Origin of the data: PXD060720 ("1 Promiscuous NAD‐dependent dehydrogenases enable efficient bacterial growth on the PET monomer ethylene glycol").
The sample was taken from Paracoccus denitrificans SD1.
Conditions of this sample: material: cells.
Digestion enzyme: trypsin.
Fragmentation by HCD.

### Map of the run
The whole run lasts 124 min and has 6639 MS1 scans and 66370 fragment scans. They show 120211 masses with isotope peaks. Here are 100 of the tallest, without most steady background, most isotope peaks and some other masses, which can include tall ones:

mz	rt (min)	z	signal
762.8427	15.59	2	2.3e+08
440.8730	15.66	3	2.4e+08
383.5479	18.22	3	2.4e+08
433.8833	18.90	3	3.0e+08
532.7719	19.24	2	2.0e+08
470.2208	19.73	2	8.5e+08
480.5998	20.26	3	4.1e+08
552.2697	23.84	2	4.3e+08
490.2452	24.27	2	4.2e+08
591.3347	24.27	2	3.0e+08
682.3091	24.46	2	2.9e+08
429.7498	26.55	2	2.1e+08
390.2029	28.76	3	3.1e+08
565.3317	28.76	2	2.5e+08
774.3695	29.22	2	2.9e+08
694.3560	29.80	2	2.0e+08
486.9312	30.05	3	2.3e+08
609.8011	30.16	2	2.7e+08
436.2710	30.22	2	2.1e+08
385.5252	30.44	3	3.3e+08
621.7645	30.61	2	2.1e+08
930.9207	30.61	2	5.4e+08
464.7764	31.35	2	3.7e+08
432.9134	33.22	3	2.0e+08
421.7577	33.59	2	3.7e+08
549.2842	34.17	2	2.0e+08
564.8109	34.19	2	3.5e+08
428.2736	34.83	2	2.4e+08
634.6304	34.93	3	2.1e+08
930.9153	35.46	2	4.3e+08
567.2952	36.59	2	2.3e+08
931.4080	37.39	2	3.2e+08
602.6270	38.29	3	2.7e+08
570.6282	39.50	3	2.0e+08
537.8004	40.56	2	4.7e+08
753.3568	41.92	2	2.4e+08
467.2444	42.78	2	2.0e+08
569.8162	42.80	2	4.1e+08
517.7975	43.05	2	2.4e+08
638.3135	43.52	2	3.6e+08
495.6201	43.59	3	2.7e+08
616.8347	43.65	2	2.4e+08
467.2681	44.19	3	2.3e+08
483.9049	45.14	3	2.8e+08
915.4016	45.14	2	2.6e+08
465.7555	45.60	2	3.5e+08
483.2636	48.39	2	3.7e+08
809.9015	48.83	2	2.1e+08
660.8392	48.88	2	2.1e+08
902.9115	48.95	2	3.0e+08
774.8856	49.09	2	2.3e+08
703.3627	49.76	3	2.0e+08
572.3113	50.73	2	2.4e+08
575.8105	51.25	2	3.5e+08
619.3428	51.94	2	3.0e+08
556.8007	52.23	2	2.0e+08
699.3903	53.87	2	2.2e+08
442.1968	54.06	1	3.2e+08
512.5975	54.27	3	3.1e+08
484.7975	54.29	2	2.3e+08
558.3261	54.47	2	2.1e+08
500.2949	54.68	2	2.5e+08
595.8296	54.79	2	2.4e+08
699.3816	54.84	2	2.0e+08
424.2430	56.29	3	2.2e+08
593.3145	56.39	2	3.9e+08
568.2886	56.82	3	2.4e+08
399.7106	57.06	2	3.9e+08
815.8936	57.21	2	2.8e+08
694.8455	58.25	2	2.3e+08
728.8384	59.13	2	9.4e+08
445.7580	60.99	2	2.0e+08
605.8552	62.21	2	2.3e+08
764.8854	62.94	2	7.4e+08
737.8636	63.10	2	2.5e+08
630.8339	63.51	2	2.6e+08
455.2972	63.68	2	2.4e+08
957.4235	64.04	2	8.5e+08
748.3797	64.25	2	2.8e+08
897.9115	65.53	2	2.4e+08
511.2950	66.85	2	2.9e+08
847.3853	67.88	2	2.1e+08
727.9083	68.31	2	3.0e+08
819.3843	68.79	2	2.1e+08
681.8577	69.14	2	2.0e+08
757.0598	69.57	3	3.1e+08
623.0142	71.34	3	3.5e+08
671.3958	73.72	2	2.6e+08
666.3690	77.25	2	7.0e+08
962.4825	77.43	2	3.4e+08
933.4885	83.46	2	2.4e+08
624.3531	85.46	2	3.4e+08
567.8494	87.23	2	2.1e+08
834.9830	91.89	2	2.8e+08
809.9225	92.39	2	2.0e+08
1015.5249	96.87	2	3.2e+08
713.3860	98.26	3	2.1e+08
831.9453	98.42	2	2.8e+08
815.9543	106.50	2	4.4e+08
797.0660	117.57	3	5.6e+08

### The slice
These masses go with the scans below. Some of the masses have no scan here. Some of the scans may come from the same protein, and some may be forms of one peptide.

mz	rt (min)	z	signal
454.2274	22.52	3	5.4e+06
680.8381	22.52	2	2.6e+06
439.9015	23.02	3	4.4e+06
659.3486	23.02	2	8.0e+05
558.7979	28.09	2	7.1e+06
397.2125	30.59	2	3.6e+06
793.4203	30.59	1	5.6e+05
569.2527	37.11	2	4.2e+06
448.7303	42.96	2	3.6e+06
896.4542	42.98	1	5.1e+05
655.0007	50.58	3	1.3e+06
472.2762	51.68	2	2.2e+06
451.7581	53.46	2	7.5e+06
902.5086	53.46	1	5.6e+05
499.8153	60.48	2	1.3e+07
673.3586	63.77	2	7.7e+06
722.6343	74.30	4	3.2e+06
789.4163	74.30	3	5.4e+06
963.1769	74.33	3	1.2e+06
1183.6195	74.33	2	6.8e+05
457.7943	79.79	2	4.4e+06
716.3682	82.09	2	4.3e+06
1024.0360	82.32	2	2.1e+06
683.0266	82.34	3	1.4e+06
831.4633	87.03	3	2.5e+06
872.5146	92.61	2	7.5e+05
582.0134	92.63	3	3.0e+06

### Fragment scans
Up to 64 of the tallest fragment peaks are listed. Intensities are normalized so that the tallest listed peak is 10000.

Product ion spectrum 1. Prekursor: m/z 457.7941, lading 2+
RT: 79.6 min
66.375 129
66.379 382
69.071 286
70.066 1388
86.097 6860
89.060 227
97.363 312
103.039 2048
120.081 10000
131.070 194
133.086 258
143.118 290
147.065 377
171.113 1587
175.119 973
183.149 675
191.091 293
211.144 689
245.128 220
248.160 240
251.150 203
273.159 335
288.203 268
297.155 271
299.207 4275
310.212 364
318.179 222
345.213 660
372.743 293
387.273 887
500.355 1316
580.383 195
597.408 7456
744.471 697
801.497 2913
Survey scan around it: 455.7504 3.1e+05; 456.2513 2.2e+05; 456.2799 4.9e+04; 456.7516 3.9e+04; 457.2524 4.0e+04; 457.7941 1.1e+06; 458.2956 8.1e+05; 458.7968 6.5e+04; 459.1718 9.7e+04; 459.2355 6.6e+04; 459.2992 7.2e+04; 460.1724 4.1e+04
Peaks accounted for: 175.12 = y1, 288.20 = y2, 387.27 = y3, 500.36 = y4, 597.41 = y5, 299.21 = y5^2+, 744.47 = y6, 372.74 = y6^2+, 801.50 = y7, 171.11 = b2, 318.18 = b3, 580.38 = y5-NH3, 143.12 = a2, 183.15 = int PL-CO, 211.14 = int PL, 245.13 = int FP, 310.21 = int PLV, 70.07 = imm P, 86.10 = imm L/I, 120.08 = imm F
Peptide call: IGFPLVIR
Match probability: 99%
Not ruled out: none
From: Carbamoyl phosphate synthase large chain (carB, A1B380)

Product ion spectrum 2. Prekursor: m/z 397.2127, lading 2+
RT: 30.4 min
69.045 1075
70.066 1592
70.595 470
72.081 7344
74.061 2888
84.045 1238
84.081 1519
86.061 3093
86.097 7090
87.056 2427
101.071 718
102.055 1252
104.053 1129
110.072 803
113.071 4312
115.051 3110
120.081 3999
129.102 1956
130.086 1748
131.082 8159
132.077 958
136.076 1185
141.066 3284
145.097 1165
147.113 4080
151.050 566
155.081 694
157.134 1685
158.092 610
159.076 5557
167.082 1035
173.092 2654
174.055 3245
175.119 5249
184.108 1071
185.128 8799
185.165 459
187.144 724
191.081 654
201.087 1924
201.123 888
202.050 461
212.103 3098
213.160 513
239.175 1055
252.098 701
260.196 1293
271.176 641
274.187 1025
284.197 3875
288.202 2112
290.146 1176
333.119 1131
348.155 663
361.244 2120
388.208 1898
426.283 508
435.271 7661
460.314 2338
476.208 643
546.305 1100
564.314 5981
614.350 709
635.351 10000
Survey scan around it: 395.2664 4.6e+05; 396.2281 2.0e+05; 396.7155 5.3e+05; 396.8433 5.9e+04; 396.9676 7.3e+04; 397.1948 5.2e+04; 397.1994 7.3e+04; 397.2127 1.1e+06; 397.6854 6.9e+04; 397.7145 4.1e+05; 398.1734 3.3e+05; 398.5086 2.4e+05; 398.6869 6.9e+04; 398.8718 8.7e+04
Peaks accounted for: 175.12 = y1, 288.20 = y2, 435.27 = y3, 564.31 = y4, 635.35 = y5, 159.08 = b2, 158.09 = y1-NH3, 271.18 = y2-NH3, 546.31 = y4-H2O, 141.07 = b2-H2O, 212.10 = b3-H2O, 131.08 = a2, 388.21 = parent-H2O^2+, 145.10 = int TA-CO, 155.08 = int TA-H2O, 173.09 = int TA, 201.09 = int AE, 348.16 = int AEF, 74.06 = imm T, 84.05 = imm E-H2O, 86.10 = imm L/I, 102.06 = imm E, 120.08 = imm F
Peptide call: GTAEFLR
Match probability: 99%
Not ruled out: none
From: Carbamoyl phosphate synthase large chain (carB, A1B380)

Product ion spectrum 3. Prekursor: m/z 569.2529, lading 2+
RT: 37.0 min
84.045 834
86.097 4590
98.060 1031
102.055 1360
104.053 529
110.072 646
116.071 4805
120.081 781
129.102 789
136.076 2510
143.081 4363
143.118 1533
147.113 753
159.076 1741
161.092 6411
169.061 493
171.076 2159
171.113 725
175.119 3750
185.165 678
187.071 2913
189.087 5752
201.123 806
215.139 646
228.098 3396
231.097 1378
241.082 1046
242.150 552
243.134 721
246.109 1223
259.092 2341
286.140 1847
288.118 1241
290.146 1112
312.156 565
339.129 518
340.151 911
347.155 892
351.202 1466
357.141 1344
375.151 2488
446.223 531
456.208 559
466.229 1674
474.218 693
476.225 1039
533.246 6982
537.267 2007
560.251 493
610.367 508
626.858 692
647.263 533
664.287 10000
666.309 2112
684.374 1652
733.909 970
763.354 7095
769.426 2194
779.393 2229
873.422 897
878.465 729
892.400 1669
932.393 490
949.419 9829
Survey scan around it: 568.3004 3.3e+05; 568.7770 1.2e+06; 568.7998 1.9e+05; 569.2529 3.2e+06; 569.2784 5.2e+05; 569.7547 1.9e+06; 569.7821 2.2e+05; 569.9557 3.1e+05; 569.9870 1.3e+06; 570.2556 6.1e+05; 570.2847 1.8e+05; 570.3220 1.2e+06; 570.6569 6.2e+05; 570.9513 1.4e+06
Peaks accounted for: 175.12 = y1, 290.15 = y2, 476.23 = y3, 533.25 = y4, 664.29 = y5, 763.35 = y6, 892.40 = y7, 949.42 = y8, 189.09 = b2, 246.11 = b3, 375.15 = b4, 474.22 = b5, 647.26 = y5-NH3, 932.39 = y8-NH3, 171.08 = b2-H2O, 228.10 = b3-H2O, 357.14 = b4-H2O, 456.21 = b5-H2O, 161.09 = a2, 347.16 = a4, 446.22 = a5, 560.25 = parent-H2O^2+, 159.08 = int TG, 169.06 = int GE-H2O, 187.07 = int GE, 286.14 = int GEV, 288.12 = int TGE, 84.05 = imm E-H2O, 102.06 = imm E, 104.05 = imm M
Peptide call: STGEVMGWDR
Match probability: 99%
Not ruled out: none
From: Carbamoyl phosphate synthase large chain (carB, A1B380)

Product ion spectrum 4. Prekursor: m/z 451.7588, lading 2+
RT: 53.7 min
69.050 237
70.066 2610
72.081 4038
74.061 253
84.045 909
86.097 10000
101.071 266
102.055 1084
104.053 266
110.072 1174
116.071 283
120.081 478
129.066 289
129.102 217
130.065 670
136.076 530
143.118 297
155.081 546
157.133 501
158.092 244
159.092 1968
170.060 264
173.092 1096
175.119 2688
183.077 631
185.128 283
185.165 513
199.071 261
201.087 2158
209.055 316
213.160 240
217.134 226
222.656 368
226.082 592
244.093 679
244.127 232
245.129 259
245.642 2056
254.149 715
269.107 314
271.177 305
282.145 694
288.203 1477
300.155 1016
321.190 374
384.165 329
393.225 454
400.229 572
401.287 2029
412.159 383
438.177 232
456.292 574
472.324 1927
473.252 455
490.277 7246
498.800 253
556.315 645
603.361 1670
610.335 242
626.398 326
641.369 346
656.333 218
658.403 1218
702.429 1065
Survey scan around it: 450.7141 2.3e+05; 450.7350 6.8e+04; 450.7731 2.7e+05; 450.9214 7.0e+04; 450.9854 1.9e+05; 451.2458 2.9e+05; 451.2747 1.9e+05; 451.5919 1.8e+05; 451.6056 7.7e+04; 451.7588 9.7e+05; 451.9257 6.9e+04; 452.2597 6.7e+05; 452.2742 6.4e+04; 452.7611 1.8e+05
Peaks accounted for: 175.12 = y1, 393.23 = y3, 490.28 = y4, 245.64 = y4^2+, 603.36 = y5, 702.43 = y6, 201.09 = b2, 300.16 = b3, 158.09 = y1-NH3, 473.25 = y4-NH3, 183.08 = b2-H2O, 282.15 = b3-H2O, 102.06 = a1, 173.09 = a2, 185.17 = int VL-CO, 213.16 = int VL, 217.13 = int PF-CO, 245.13 = int PF, 70.07 = imm P, 72.08 = imm V, 84.05 = imm E-H2O, 86.10 = imm L/I, 120.08 = imm F
Peptide call: EAVLPFAR
Match probability: 99%
Not ruled out: none
From: Carbamoyl phosphate synthase large chain (carB, A1B380)

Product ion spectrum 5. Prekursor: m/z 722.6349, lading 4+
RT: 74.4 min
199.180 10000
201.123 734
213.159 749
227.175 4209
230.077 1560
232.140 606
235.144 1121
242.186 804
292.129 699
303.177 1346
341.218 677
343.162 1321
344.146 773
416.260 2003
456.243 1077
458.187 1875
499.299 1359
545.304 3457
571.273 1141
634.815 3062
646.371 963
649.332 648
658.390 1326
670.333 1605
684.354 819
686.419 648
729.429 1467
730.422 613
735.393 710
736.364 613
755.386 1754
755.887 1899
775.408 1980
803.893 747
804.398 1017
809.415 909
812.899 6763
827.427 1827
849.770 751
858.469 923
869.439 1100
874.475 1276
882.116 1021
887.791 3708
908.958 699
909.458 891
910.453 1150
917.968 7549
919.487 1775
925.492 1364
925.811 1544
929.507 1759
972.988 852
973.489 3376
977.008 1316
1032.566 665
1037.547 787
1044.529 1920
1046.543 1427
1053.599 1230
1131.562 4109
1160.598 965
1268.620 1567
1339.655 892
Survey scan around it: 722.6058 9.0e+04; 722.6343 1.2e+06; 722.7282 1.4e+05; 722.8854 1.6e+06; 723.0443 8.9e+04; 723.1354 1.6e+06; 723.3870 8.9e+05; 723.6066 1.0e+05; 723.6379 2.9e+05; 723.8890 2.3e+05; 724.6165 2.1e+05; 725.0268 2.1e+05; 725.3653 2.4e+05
Peaks accounted for: 232.14 = y2, 303.18 = y3, 416.26 = y4, 545.30 = y5, 658.39 = y6, 729.43 = y7, 858.47 = y8, 929.51 = y9, 1044.53 = y10, 1131.56 = y11, 1268.62 = y12, 634.82 = y12^2+, 1339.66 = y13, 670.33 = y13^2+, 755.39 = y15^2+, 812.90 = y16^2+, 869.44 = y17^2+, 917.97 = y18^2+, 735.39 = y21^3+, 849.77 = y24^3+, 887.79 = y25^3+, 227.18 = b2, 341.22 = b3, 456.24 = b4, 684.35 = b6, 1053.60 = b9, 803.89 = y16-H2O^2+, 908.96 = y18-H2O^2+, 909.46 = y18-NH3^2+, 972.99 = y19-H2O^2+, 973.49 = y19-NH3^2+, 199.18 = a2, 230.08 = int ND, 242.19 = int LK, 343.16 = int LND, 344.15 = int DLD, 458.19 = int NDLD, 755.89 = y15^2+ iso1, 804.40 = y16-H2O^2+ iso1
Peptide call: LLNDLDLKQPIN[Deamidated]GIAHSDAEAIEIAGR
Match probability: 98%
Not ruled out: none
From: Carbamoyl phosphate synthase large chain (carB, A1B380)

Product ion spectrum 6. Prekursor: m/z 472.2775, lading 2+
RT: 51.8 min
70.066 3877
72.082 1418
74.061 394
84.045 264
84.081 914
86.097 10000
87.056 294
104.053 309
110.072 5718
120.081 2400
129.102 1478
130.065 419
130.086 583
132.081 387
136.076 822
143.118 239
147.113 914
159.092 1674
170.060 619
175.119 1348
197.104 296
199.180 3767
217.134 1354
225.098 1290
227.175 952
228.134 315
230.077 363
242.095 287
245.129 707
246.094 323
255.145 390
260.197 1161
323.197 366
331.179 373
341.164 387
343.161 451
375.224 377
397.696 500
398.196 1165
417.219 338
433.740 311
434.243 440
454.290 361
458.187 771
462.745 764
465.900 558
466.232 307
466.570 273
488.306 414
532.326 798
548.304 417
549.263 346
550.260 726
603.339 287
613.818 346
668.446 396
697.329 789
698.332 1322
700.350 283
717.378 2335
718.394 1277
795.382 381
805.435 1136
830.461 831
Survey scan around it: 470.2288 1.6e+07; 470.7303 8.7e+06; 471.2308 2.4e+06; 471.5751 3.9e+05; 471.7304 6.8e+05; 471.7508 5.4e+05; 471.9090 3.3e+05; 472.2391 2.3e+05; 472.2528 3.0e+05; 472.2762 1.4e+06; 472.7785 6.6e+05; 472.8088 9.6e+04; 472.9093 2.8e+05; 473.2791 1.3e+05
Peaks accounted for: 147.11 = y1, 260.20 = y2, 375.22 = y3, 488.31 = y4, 603.34 = y5, 717.38 = y6, 830.46 = y7, 227.18 = b2, 129.10 = y1-H2O, 130.09 = y1-NH3, 700.35 = y6-NH3, 199.18 = a2, 343.16 = int LND, 458.19 = int NDLD, 84.08 = imm K-NH3, 86.10 = imm L/I, 87.06 = imm N
Peptide call: LLNDLDLK
Match probability: 99%
Not ruled out: none
From: Carbamoyl phosphate synthase large chain (carB, A1B380)

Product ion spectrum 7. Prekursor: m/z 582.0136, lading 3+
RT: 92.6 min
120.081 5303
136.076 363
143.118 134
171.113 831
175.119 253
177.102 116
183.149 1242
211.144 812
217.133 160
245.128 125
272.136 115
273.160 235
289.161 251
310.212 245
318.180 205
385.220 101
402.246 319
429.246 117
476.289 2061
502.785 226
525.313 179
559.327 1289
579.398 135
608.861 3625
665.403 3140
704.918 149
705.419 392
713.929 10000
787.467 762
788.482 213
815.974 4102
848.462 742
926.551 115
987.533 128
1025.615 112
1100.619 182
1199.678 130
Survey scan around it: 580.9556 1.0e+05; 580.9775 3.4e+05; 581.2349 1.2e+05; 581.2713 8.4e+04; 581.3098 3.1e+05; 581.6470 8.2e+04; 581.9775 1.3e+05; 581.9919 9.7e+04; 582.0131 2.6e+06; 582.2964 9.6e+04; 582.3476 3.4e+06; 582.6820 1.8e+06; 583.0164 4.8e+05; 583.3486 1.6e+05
Compared with scan 1, the neutral mass is about 829.45 Da heavier. Shared peaks include that scan's b2, b3 and y1. Shifted by that mass, divided by the ion's charge: that scan's y5^2+ to 713.93 (y13^2+ here), y6^2+ to 787.47 (y14^2+ here).
Peaks accounted for: 175.12 = y1, 289.16 = y3, 402.25 = y4, 848.46 = y8, 502.79 = y9^2+, 559.33 = y10^2+, 608.86 = y11^2+, 665.40 = y12^2+, 713.93 = y13^2+, 476.29 = y13^3+, 787.47 = y14^2+, 525.31 = y14^3+, 815.97 = y15^2+, 171.11 = b2, 318.18 = b3, 272.14 = y3-NH3, 385.22 = y4-NH3, 987.53 = y9-NH3, 1100.62 = y10-NH3, 1199.68 = y11-NH3, 704.92 = y13-H2O^2+, 705.42 = y13-NH3^2+, 143.12 = a2, 183.15 = int PL-CO, 211.14 = int PL, 217.13 = int FP-CO, 245.13 = int FP, 310.21 = int PLV, 579.40 = int PLVIR, 120.08 = imm F, 136.08 = imm Y
Peptide call: IGFPLVIRPSYVLGGR
Match probability: 99%
Not ruled out: none
From: Carbamoyl phosphate synthase large chain (carB, A1B380)

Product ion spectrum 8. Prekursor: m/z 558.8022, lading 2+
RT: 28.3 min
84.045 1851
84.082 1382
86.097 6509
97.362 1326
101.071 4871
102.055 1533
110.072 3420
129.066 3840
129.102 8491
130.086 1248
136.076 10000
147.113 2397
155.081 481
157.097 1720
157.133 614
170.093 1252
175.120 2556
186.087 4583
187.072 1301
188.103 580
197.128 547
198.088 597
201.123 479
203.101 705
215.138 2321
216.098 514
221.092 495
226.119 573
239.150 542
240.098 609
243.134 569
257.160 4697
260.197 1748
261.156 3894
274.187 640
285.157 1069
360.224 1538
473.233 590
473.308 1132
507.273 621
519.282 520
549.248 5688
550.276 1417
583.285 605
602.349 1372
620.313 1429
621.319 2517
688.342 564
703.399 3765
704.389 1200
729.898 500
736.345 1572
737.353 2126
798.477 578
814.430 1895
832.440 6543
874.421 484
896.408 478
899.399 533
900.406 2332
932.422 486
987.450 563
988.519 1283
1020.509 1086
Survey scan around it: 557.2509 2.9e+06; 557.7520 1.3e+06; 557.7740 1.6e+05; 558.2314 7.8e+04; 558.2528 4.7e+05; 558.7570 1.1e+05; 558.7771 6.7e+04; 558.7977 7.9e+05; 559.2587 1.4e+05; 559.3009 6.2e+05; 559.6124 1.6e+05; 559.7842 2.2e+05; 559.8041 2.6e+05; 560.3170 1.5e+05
Peaks accounted for: 147.11 = y1, 261.16 = y2, 360.22 = y3, 473.31 = y4, 602.35 = y5, 703.40 = y6, 832.44 = y7, 129.07 = b2, 186.09 = b3, 285.16 = b4, 129.10 = y1-H2O, 130.09 = y1-NH3, 814.43 = y7-H2O, 101.07 = a2, 257.16 = a4, 84.05 = imm E-H2O, 84.08 = imm K-NH3, 86.10 = imm L/I, 102.06 = imm E
Peptide call: GAGVETELVNK
Match probability: 90%
Not ruled out: none
From: Carbamoyl phosphate synthase large chain (carB, A1B380)

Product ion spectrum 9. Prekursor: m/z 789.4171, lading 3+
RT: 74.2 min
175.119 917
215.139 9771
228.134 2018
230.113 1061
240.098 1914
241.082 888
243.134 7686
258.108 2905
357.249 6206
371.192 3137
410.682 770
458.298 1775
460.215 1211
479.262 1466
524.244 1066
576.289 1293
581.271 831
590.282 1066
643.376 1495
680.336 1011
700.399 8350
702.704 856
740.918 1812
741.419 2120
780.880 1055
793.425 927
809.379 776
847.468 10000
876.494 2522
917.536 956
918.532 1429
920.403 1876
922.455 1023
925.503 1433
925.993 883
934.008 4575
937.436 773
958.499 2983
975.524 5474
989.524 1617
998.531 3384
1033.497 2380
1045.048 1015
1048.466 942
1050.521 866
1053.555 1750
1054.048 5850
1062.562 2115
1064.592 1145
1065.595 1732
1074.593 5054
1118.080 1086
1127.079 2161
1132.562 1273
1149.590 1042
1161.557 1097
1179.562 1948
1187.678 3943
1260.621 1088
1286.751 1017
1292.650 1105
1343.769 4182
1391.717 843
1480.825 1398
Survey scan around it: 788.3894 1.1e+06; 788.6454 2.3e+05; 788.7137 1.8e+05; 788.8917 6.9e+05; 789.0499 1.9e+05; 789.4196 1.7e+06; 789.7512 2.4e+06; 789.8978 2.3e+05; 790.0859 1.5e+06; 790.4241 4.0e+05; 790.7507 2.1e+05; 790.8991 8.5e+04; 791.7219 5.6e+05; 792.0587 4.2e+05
Peaks accounted for: 357.25 = y3, 458.30 = y4, 643.38 = y6, 700.40 = y7, 847.47 = y8, 975.52 = y9, 1074.59 = y10, 1187.68 = y11, 1286.75 = y12, 1343.77 = y13, 1480.83 = y14, 740.92 = y14^2+, 876.49 = y17^2+, 934.01 = y18^2+, 998.53 = y19^2+, 1062.56 = y20^2+, 1127.08 = y21^2+, 243.13 = b2, 371.19 = b3, 1179.56 = b11, 590.28 = b11^2+, 1292.65 = b12, 1391.72 = b13, 958.50 = y9-NH3, 479.26 = y9-H2O^2+, 989.52 = y19-H2O^2+, 1053.56 = y20-H2O^2+, 1054.05 = y20-NH3^2+, 1118.08 = y21-H2O^2+, 1161.56 = b11-H2O, 215.14 = a2, 228.13 = int VQ, 230.11 = int QT, 240.10 = int EQ-H2O, 258.11 = int EQ, 741.42 = y14^2+ iso1
Peptide call: IEQEN[Deamidated]GTLHGVIVQFGGQTPLK
Match probability: 99%
Not ruled out: none
From: Carbamoyl phosphate synthase large chain (carB, A1B380)

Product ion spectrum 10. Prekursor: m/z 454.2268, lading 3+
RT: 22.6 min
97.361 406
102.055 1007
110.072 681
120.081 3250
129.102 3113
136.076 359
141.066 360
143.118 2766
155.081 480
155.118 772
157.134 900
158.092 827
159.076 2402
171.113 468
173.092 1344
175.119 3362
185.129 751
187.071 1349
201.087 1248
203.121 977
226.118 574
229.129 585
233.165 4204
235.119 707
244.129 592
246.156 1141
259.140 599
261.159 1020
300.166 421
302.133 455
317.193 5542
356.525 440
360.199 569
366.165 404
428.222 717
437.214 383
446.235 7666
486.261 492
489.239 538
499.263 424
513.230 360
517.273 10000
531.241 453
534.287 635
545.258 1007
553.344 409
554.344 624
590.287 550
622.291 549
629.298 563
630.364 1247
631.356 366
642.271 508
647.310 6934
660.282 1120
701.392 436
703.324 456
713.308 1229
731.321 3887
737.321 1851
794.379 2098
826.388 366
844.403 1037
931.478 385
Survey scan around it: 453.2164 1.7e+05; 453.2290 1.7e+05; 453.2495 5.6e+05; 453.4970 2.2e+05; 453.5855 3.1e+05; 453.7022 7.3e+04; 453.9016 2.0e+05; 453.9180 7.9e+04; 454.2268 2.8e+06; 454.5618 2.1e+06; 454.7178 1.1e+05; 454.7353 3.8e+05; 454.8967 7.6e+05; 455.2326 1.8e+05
Peaks accounted for: 175.12 = y1, 246.16 = y2, 317.19 = y3, 446.24 = y4, 517.27 = y5, 259.14 = y5^2+, 701.39 = y7, 931.48 = y9, 187.07 = b2, 531.24 = b5, 660.28 = b6, 731.32 = b7, 366.17 = b7^2+, 844.40 = b8, 158.09 = y1-NH3, 229.13 = y2-NH3, 300.17 = y3-NH3, 428.22 = y4-H2O, 499.26 = y5-H2O, 513.23 = b5-H2O, 642.27 = b6-H2O, 713.31 = b7-H2O, 826.39 = b8-H2O, 159.08 = a2, 703.32 = a7, 157.13 = int AL-CO, 173.09 = int EA-CO, 185.13 = int AL, 201.09 = int EA, 244.13 = int DK, 302.13 = int TEA, 102.06 = imm E
Peptide call: DADKTEALAEAAR
Match probability: 99%
Not ruled out: none
From: Carbamoyl phosphate synthase large chain (carB, A1B380)
Another precursor seems to contribute: LFGTEGQR/2 at m/z 454.23, with 261.16 = b2, 360.20 = y3, 489.24 = y4, 590.29 = y5, 647.31 = y6, 794.38 = y7

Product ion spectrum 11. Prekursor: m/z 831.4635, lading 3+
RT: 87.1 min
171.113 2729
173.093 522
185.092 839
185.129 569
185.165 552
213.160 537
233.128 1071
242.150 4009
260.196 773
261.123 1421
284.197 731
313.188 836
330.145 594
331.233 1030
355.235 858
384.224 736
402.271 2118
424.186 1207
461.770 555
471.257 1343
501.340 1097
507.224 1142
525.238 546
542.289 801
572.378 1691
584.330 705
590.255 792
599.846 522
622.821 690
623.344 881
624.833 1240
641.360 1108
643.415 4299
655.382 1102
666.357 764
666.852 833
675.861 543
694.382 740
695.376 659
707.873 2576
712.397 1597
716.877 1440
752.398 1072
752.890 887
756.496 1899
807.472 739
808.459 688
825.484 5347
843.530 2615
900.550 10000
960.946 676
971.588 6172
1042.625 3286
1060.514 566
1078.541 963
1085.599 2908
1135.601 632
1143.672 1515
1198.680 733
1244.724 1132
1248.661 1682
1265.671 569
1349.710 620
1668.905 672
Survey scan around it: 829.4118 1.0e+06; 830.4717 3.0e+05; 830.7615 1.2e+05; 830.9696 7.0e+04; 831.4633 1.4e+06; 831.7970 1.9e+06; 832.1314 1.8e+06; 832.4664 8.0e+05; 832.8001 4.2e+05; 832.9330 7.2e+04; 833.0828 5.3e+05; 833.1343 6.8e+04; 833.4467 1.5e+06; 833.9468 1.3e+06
Peaks accounted for: 260.20 = y2, 331.23 = y3, 402.27 = y4, 501.34 = y5, 572.38 = y6, 643.42 = y7, 756.50 = y8, 843.53 = y9, 900.55 = y10, 971.59 = y11, 1042.63 = y12, 1143.67 = y13, 1244.72 = y14, 171.11 = b2, 242.15 = b3, 355.24 = b4, 712.40 = b7, 825.48 = b8, 461.77 = b9^2+, 1085.60 = b10, 1248.66 = b11, 624.83 = b11^2+, 1349.71 = b12, 694.38 = b7-H2O, 695.38 = b7-NH3, 807.47 = b8-H2O, 808.46 = b8-NH3, 666.36 = b12-H2O^2+, 716.88 = b13-H2O^2+, 752.40 = b14-H2O^2+, 752.89 = b14-NH3^2+, 173.09 = int TA, 185.13 = int AL, 233.13 = int PY-CO, 261.12 = int PY, 284.20 = int VAL, 313.19 = int AAVA, 424.19 = int PYY, 471.26 = int LNDK, 525.24 = int PYYT
Peptide call: AVALNDKIPYYTTAAGSIAAVAAIK
Match probability: 98%
Not ruled out: none
From: Carbamoyl phosphate synthase large chain (carB, A1B380)

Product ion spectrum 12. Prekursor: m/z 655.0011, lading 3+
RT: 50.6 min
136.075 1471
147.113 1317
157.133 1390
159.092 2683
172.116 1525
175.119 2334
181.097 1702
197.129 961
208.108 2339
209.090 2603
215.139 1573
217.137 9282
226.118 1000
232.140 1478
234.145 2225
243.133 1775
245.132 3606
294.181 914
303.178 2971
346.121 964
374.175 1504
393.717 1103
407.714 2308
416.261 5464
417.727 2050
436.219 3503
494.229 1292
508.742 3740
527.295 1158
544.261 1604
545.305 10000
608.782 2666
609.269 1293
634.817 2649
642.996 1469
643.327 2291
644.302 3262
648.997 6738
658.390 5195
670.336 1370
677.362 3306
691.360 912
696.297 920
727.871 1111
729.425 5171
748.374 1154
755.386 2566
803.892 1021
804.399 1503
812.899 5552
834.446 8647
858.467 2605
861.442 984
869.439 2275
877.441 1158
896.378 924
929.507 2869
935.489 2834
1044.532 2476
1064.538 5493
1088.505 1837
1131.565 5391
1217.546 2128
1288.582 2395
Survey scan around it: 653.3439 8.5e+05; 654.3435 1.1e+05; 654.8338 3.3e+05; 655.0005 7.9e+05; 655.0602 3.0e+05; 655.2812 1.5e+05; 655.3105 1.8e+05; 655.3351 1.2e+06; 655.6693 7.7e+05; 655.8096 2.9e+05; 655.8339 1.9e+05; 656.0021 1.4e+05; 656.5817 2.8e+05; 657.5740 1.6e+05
Against scan 5, this peptide measures about 924.53 Da lighter. The peaks in common include scan 5's y9, y10, y11, y12^2+, y13^2+, y15^2+, y16^2+ and y17^2+.
Peaks accounted for: 175.12 = y1, 232.14 = y2, 303.18 = y3, 416.26 = y4, 545.31 = y5, 658.39 = y6, 729.43 = y7, 858.47 = y8, 929.51 = y9, 1044.53 = y10, 1131.57 = y11, 634.82 = y12^2+, 670.34 = y13^2+, 755.39 = y15^2+, 812.90 = y16^2+, 869.44 = y17^2+, 226.12 = b2, 527.30 = y5-H2O, 803.89 = y16-H2O^2+, 208.11 = b2-H2O, 209.09 = b2-NH3, 436.22 = b4-H2O, 494.23 = b5-NH3, 677.36 = b7-H2O, 407.71 = b8-H2O^2+, 508.74 = b10-H2O^2+, 1088.51 = b11-NH3, 544.26 = b11-H2O^2+, 1217.55 = b12-NH3, 608.78 = b12-H2O^2+, 609.27 = b12-NH3^2+, 1288.58 = b13-NH3, 644.30 = b13-H2O^2+, 649.00 = parent-H2O^3+, 215.14 = int IE-CO, 243.13 = int IE, 804.40 = y16-H2O^2+ iso1
Peptide call: QPIN[Deamidated]GIAHSDAEAIEIAGR
Match probability: 90%
Not ruled out: none
From: Carbamoyl phosphate synthase large chain (carB, A1B380)

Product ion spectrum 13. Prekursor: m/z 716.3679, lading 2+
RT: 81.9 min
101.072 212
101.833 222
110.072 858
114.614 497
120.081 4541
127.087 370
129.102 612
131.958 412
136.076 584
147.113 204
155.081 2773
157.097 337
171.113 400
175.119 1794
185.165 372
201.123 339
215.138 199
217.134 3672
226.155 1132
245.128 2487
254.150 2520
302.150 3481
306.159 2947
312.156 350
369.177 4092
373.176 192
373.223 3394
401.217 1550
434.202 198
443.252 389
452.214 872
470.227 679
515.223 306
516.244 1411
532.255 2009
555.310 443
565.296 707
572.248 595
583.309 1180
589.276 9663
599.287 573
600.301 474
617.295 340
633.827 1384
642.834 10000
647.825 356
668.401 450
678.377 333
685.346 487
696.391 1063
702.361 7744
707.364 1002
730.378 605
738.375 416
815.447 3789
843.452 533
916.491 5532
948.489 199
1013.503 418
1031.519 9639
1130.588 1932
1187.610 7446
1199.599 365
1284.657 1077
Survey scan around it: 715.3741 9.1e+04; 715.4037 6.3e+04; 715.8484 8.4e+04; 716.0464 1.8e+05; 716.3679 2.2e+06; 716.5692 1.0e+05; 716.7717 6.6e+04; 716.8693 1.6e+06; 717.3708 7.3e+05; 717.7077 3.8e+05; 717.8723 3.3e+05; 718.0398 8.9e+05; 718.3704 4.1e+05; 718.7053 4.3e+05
Peaks accounted for: 175.12 = y1, 306.16 = y2, 532.26 = y4, 589.28 = y5, 702.36 = y6, 815.45 = y7, 916.49 = y8, 1031.52 = y9, 1130.59 = y10, 1187.61 = y11, 1284.66 = y12, 642.83 = y12^2+, 245.13 = b2, 302.15 = b3, 401.22 = b4, 516.24 = b5, 617.30 = b6, 730.38 = b7, 515.22 = y4-NH3, 572.25 = y5-NH3, 1013.50 = y9-H2O, 633.83 = y12-H2O^2+, 599.29 = b6-H2O, 217.13 = a2, 373.22 = a4, 707.36 = parent-H2O^2+, 127.09 = int PG-CO, 129.10 = int GV-CO, 155.08 = int PG, 157.10 = int GV, 171.11 = int LG, 215.14 = int TL, 254.15 = int PGV, 369.18 = int PGVD, 443.25 = int DTLL, 470.23 = int PGVDT, 583.31 = int PGVDTL, 120.08 = imm F
Peptide call: FPGVDTLLGPEMR
Match probability: 99%
Not ruled out: none
From: Carbamoyl phosphate synthase large chain (carB, A1B380)

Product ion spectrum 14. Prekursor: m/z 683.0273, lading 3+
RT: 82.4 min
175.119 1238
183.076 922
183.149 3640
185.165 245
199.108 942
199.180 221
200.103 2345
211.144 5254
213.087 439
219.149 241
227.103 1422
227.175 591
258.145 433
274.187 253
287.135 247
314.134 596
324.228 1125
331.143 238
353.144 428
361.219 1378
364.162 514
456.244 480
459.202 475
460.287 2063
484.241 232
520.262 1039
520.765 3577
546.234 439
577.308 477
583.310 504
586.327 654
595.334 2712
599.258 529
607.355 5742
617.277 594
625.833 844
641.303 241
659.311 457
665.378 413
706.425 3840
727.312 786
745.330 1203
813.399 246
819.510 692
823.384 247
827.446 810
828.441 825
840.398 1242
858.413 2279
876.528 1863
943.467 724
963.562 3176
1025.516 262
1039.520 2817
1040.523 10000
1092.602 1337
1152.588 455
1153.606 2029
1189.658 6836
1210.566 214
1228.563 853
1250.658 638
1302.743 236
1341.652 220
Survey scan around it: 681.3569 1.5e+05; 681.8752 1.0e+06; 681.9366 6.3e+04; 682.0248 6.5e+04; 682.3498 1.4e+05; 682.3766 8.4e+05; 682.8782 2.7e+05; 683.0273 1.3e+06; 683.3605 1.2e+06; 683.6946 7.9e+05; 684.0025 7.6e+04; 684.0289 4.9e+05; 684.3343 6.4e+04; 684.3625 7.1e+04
Peaks accounted for: 175.12 = y1, 274.19 = y2, 361.22 = y3, 460.29 = y4, 607.36 = y5, 706.43 = y6, 819.51 = y7, 876.53 = y8, 963.56 = y9, 1092.60 = y10, 1189.66 = y11, 595.33 = y11^2+, 1302.74 = y12, 200.10 = b2, 331.14 = b3, 459.20 = b5, 617.28 = b7, 745.33 = b8, 858.41 = b9, 1228.56 = b13, 1341.65 = b14, 586.33 = y11-H2O^2+, 183.08 = b2-NH3, 599.26 = b7-H2O, 727.31 = b8-H2O, 840.40 = b9-H2O, 183.15 = int LP-CO, 199.11 = int PE-CO, 211.14 = int LP, 227.10 = int PE, 258.15 = int SGL, 287.14 = int GTQ, 314.13 = int PES, 484.24 = int PESGL, 583.31 = int PESGLV
Peptide call: AQMGAGTQLPESGLVFVSVR
Match probability: 99%
Not ruled out: none
From: Carbamoyl phosphate synthase large chain (carB, A1B380)

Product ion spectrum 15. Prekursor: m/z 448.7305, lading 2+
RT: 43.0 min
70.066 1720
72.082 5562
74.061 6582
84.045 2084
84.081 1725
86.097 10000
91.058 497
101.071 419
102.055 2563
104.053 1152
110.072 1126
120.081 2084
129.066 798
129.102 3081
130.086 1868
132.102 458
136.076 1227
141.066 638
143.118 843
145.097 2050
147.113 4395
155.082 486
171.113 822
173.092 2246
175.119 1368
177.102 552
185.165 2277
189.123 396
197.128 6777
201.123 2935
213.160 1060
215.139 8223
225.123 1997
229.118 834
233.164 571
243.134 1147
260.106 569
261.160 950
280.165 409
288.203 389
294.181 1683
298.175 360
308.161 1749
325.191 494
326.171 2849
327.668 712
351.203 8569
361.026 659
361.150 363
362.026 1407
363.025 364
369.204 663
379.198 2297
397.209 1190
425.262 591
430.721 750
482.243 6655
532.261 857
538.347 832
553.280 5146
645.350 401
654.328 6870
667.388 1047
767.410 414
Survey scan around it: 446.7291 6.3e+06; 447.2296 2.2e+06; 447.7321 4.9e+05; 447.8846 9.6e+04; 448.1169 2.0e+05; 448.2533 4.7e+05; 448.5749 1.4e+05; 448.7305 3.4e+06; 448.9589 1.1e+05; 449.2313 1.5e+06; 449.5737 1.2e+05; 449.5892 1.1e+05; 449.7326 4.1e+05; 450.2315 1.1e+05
Peaks accounted for: 147.11 = y1, 294.18 = y2, 351.20 = y3, 482.24 = y4, 553.28 = y5, 654.33 = y6, 327.67 = y6^2+, 767.41 = y7, 243.13 = b2, 129.10 = y1-H2O, 130.09 = y1-NH3, 225.12 = b2-H2O, 326.17 = b3-H2O, 397.21 = b4-H2O, 102.06 = a1, 215.14 = a2, 145.10 = int TA-CO, 155.08 = int TA-H2O, 173.09 = int TA, 260.11 = int AMG, 74.06 = imm T, 84.05 = imm E-H2O, 84.08 = imm K-NH3, 86.10 = imm L/I, 104.05 = imm M, 120.08 = imm F
Peptide call: ELTAMGFK
Match probability: 99%
Not ruled out: none
From: Carbamoyl phosphate synthase large chain (carB, A1B380)

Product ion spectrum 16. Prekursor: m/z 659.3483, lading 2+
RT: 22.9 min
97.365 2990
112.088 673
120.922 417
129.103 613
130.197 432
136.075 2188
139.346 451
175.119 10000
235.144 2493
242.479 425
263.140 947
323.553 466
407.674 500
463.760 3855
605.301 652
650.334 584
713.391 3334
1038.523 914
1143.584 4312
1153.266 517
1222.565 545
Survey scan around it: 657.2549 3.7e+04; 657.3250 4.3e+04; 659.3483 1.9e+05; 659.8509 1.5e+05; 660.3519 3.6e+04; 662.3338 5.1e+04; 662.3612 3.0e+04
Peaks accounted for: 175.12 = y1, 713.39 = y6, 463.76 = y8^2+, 263.14 = b2, 605.30 = b5, 1143.58 = b10, 1038.52 = y9-NH3, 235.14 = a2, 650.33 = parent-H2O^2+, 112.09 = imm R-NH3, 136.08 = imm Y
Peptide call: VYEGRPNIVDR
Match probability: 90%
Not ruled out: none
From: Carbamoyl phosphate synthase large chain (carB, A1B380)

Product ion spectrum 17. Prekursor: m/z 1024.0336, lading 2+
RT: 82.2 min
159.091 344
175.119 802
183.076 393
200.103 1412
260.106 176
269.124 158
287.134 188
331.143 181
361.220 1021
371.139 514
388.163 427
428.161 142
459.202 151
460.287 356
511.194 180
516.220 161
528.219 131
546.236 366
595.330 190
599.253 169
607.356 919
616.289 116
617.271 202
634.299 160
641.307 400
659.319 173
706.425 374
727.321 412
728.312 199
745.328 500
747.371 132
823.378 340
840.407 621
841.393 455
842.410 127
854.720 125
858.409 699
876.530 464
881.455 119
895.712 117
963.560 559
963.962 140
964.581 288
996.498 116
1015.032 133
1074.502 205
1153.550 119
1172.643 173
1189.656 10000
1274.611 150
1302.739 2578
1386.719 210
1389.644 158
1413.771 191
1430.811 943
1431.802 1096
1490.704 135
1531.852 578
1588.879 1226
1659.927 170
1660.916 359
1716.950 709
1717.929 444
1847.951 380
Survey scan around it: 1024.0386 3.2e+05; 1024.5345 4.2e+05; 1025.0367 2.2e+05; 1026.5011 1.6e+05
The same neutral mass as scan 14, at another charge and at about the same time. Shared peaks include scan 14's y4, y5, y6, y8, y9, y11, y11^2+ and y12.
Peaks accounted for: 175.12 = y1, 361.22 = y3, 460.29 = y4, 607.36 = y5, 706.43 = y6, 876.53 = y8, 963.56 = y9, 1189.66 = y11, 595.33 = y11^2+, 1302.74 = y12, 1430.81 = y13, 1531.85 = y14, 1588.88 = y15, 1847.95 = y18, 200.10 = b2, 331.14 = b3, 388.16 = b4, 459.20 = b5, 516.22 = b6, 617.27 = b7, 745.33 = b8, 858.41 = b9, 1413.77 = y13-NH3, 183.08 = b2-NH3, 371.14 = b4-NH3, 599.25 = b7-H2O, 727.32 = b8-H2O, 840.41 = b9-H2O, 841.39 = b9-NH3, 1015.03 = parent-H2O^2+, 260.11 = int QM, 269.12 = int GTQ-H2O, 287.13 = int GTQ, 1431.80 = y13 iso1
Peptide call: AQMGAGTQLPESGLVFVSVR
Match probability: 99%
Not ruled out: none
From: Carbamoyl phosphate synthase large chain (carB, A1B380)

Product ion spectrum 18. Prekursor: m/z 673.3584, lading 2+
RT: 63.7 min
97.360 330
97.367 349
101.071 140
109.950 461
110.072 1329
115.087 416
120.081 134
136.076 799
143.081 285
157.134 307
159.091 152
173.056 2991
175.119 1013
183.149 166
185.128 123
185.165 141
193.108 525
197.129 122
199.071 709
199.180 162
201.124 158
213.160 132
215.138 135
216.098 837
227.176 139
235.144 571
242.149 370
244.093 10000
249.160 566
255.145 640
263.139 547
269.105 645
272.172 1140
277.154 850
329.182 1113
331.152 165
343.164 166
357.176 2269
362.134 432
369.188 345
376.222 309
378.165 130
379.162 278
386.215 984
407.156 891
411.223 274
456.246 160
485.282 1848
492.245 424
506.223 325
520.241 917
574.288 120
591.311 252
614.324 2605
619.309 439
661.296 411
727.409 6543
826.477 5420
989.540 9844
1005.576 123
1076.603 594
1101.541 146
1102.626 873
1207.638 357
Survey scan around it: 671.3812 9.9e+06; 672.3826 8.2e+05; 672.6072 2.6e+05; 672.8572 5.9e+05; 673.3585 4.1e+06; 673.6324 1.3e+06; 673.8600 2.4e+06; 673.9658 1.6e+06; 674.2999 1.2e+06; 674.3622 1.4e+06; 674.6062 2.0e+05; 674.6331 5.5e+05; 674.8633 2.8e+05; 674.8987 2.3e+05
Peaks accounted for: 175.12 = y1, 272.17 = y2, 386.22 = y3, 485.28 = y4, 614.32 = y5, 727.41 = y6, 826.48 = y7, 989.54 = y8, 1102.63 = y9, 173.06 = b2, 244.09 = b3, 357.18 = b4, 520.24 = b5, 619.31 = b6, 255.15 = y2-NH3, 369.19 = y3-NH3, 216.10 = a3, 329.18 = a4, 492.25 = a5, 591.31 = a6, 157.13 = int AI-CO, 185.13 = int AI, 185.17 = int VL-CO, 213.16 = int VL, 235.14 = int YV-CO, 242.15 = int GAI, 249.16 = int IY-CO, 263.14 = int YV, 277.15 = int IY, 343.16 = int EVN, 376.22 = int IYV, 456.25 = int LEVN, 136.08 = imm Y
Peptide call: DGAIYVLEVNPR
Match probability: 99%
Not ruled out: none
From: Carbamoyl phosphate synthase large chain (carB, A1B380)

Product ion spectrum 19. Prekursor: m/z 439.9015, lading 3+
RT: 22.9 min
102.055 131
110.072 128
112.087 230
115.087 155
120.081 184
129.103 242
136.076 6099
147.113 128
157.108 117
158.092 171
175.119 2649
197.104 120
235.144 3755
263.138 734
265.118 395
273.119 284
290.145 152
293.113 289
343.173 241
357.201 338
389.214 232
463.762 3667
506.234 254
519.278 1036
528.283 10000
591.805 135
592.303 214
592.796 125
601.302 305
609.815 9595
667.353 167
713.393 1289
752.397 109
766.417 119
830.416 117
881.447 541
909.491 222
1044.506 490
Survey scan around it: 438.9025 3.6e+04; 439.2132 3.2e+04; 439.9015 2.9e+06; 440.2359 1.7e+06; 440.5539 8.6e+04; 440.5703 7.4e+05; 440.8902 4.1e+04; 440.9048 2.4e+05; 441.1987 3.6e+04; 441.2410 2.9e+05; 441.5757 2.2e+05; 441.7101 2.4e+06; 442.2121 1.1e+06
Same neutral mass as scan 16, in a different charge state and at about the same time. The peaks in common include scan 16's b2, y1, y6 and y8^2+.
Peaks accounted for: 175.12 = y1, 290.15 = y2, 389.21 = y3, 713.39 = y6, 357.20 = y6^2+, 463.76 = y8^2+, 528.28 = y9^2+, 609.82 = y10^2+, 263.14 = b2, 157.11 = y1-H2O, 158.09 = y1-NH3, 273.12 = y2-NH3, 909.49 = y8-NH3, 519.28 = y9-H2O^2+, 601.30 = y10-NH3^2+, 343.17 = b6-NH3^2+, 235.14 = a2, 265.12 = int YE-CO, 293.11 = int YE, 506.23 = int YEGR, 102.06 = imm E, 112.09 = imm R-NH3, 136.08 = imm Y
Peptide call: VYEGRPNIVDR
Match probability: 99%
Not ruled out: none
From: Carbamoyl phosphate synthase large chain (carB, A1B380)

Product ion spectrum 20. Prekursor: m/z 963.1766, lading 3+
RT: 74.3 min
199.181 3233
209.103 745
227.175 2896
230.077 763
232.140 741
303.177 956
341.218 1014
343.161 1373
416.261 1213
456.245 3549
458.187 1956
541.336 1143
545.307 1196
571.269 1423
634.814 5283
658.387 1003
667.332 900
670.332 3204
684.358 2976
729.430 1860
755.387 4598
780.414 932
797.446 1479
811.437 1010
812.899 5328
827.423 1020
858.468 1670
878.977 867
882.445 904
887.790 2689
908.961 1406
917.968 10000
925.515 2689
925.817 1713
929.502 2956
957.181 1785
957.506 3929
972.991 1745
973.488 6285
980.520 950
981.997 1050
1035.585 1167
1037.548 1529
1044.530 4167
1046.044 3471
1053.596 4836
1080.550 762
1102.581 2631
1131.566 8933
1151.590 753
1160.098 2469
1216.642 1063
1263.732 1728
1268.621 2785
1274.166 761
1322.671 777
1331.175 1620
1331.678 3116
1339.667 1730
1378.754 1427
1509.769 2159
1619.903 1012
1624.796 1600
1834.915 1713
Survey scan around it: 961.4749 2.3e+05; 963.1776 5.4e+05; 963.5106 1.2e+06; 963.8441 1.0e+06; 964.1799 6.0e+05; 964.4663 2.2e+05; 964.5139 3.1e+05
The same neutral mass as scan 5, in a different charge state and at about the same time. Recurring here: that scan's y12, y12^2+, y13, y13^2+, y15^2+, y16^2+, y18^2+ and y25^3+.
Peaks accounted for: 232.14 = y2, 303.18 = y3, 416.26 = y4, 545.31 = y5, 658.39 = y6, 729.43 = y7, 858.47 = y8, 929.50 = y9, 1044.53 = y10, 1131.57 = y11, 1268.62 = y12, 634.81 = y12^2+, 1339.67 = y13, 670.33 = y13^2+, 1509.77 = y15, 755.39 = y15^2+, 1624.80 = y16, 812.90 = y16^2+, 1834.92 = y18, 917.97 = y18^2+, 982.00 = y19^2+, 1046.04 = y20^2+, 1102.58 = y21^2+, 1160.10 = y22^2+, 1216.64 = y23^2+, 1274.17 = y24^2+, 1331.18 = y25^2+, 887.79 = y25^3+, 227.18 = b2, 341.22 = b3, 456.25 = b4, 684.36 = b6, 797.45 = b7, 1053.60 = b9, 1263.73 = b11, 1378.75 = b12, 1619.90 = b15, 878.98 = b16^2+, 908.96 = y18-H2O^2+, 972.99 = y19-H2O^2+, 973.49 = y19-NH3^2+, 1151.59 = y22-NH3^2+, 1322.67 = y25-NH3^2+, 667.33 = b6-NH3, 780.41 = b7-NH3, 1035.59 = b9-H2O, 199.18 = a2, 957.18 = parent-H2O^3+, 957.51 = parent-NH3^3+, 209.10 = int AH, 230.08 = int ND, 343.16 = int LND, 458.19 = int NDLD, 1331.68 = y25^2+ iso1
Peptide call: LLNDLDLKQPIN[Deamidated]GIAHSDAEAIEIAGR
Match probability: 99%
Not ruled out: none
From: Carbamoyl phosphate synthase large chain (carB, A1B380)

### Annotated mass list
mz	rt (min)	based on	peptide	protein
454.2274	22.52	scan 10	DADKTEALAEAAR	carB
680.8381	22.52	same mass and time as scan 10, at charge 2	DADKTEALAEAAR	carB
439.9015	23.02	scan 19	VYEGRPNIVDR	carB
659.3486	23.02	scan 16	VYEGRPNIVDR	carB
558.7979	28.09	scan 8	GAGVETELVNK	carB
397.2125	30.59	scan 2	GTAEFLR	carB
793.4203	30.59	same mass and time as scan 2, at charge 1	GTAEFLR	carB
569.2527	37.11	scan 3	STGEVMGWDR	carB
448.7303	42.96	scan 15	ELTAMGFK	carB
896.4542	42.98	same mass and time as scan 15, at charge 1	ELTAMGFK	carB
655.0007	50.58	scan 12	QPIN[Deamidated]GIAHSDAEAIEIAGR	carB
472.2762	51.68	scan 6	LLNDLDLK	carB
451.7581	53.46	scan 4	EAVLPFAR	carB
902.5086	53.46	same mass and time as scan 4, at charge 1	EAVLPFAR	carB
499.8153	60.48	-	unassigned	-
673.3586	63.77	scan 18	DGAIYVLEVNPR	carB
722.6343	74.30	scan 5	LLNDLDLKQPIN[Deamidated]GIAHSDAEAIEIAGR	carB
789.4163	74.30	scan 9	IEQEN[Deamidated]GTLHGVIVQFGGQTPLK	carB
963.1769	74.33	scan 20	LLNDLDLKQPIN[Deamidated]GIAHSDAEAIEIAGR	carB
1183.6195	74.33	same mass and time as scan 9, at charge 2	IEQEN[Deamidated]GTLHGVIVQFGGQTPLK	carB
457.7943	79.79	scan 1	IGFPLVIR	carB
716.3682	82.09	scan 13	FPGVDTLLGPEMR	carB
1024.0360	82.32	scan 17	AQMGAGTQLPESGLVFVSVR	carB
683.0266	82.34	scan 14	AQMGAGTQLPESGLVFVSVR	carB
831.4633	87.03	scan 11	AVALNDKIPYYTTAAGSIAAVAAIK	carB
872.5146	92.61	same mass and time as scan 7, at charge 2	IGFPLVIRPSYVLGGR	carB
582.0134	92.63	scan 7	IGFPLVIRPSYVLGGR	carB

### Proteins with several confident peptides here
- Scans 1, 2, 3, 4, 5, 6, 7, 8, 9, 10, 11, 12, 13, 14, 15, 16, 17, 18, 19 and 20: 17 peptides of Carbamoyl phosphate synthase large chain (carB, A1B380). These scans cover residues 647-668, 700-742, 853-864, 932-962, 971-1011, 1017-1045 and 1072-1096 of its 1110 residues.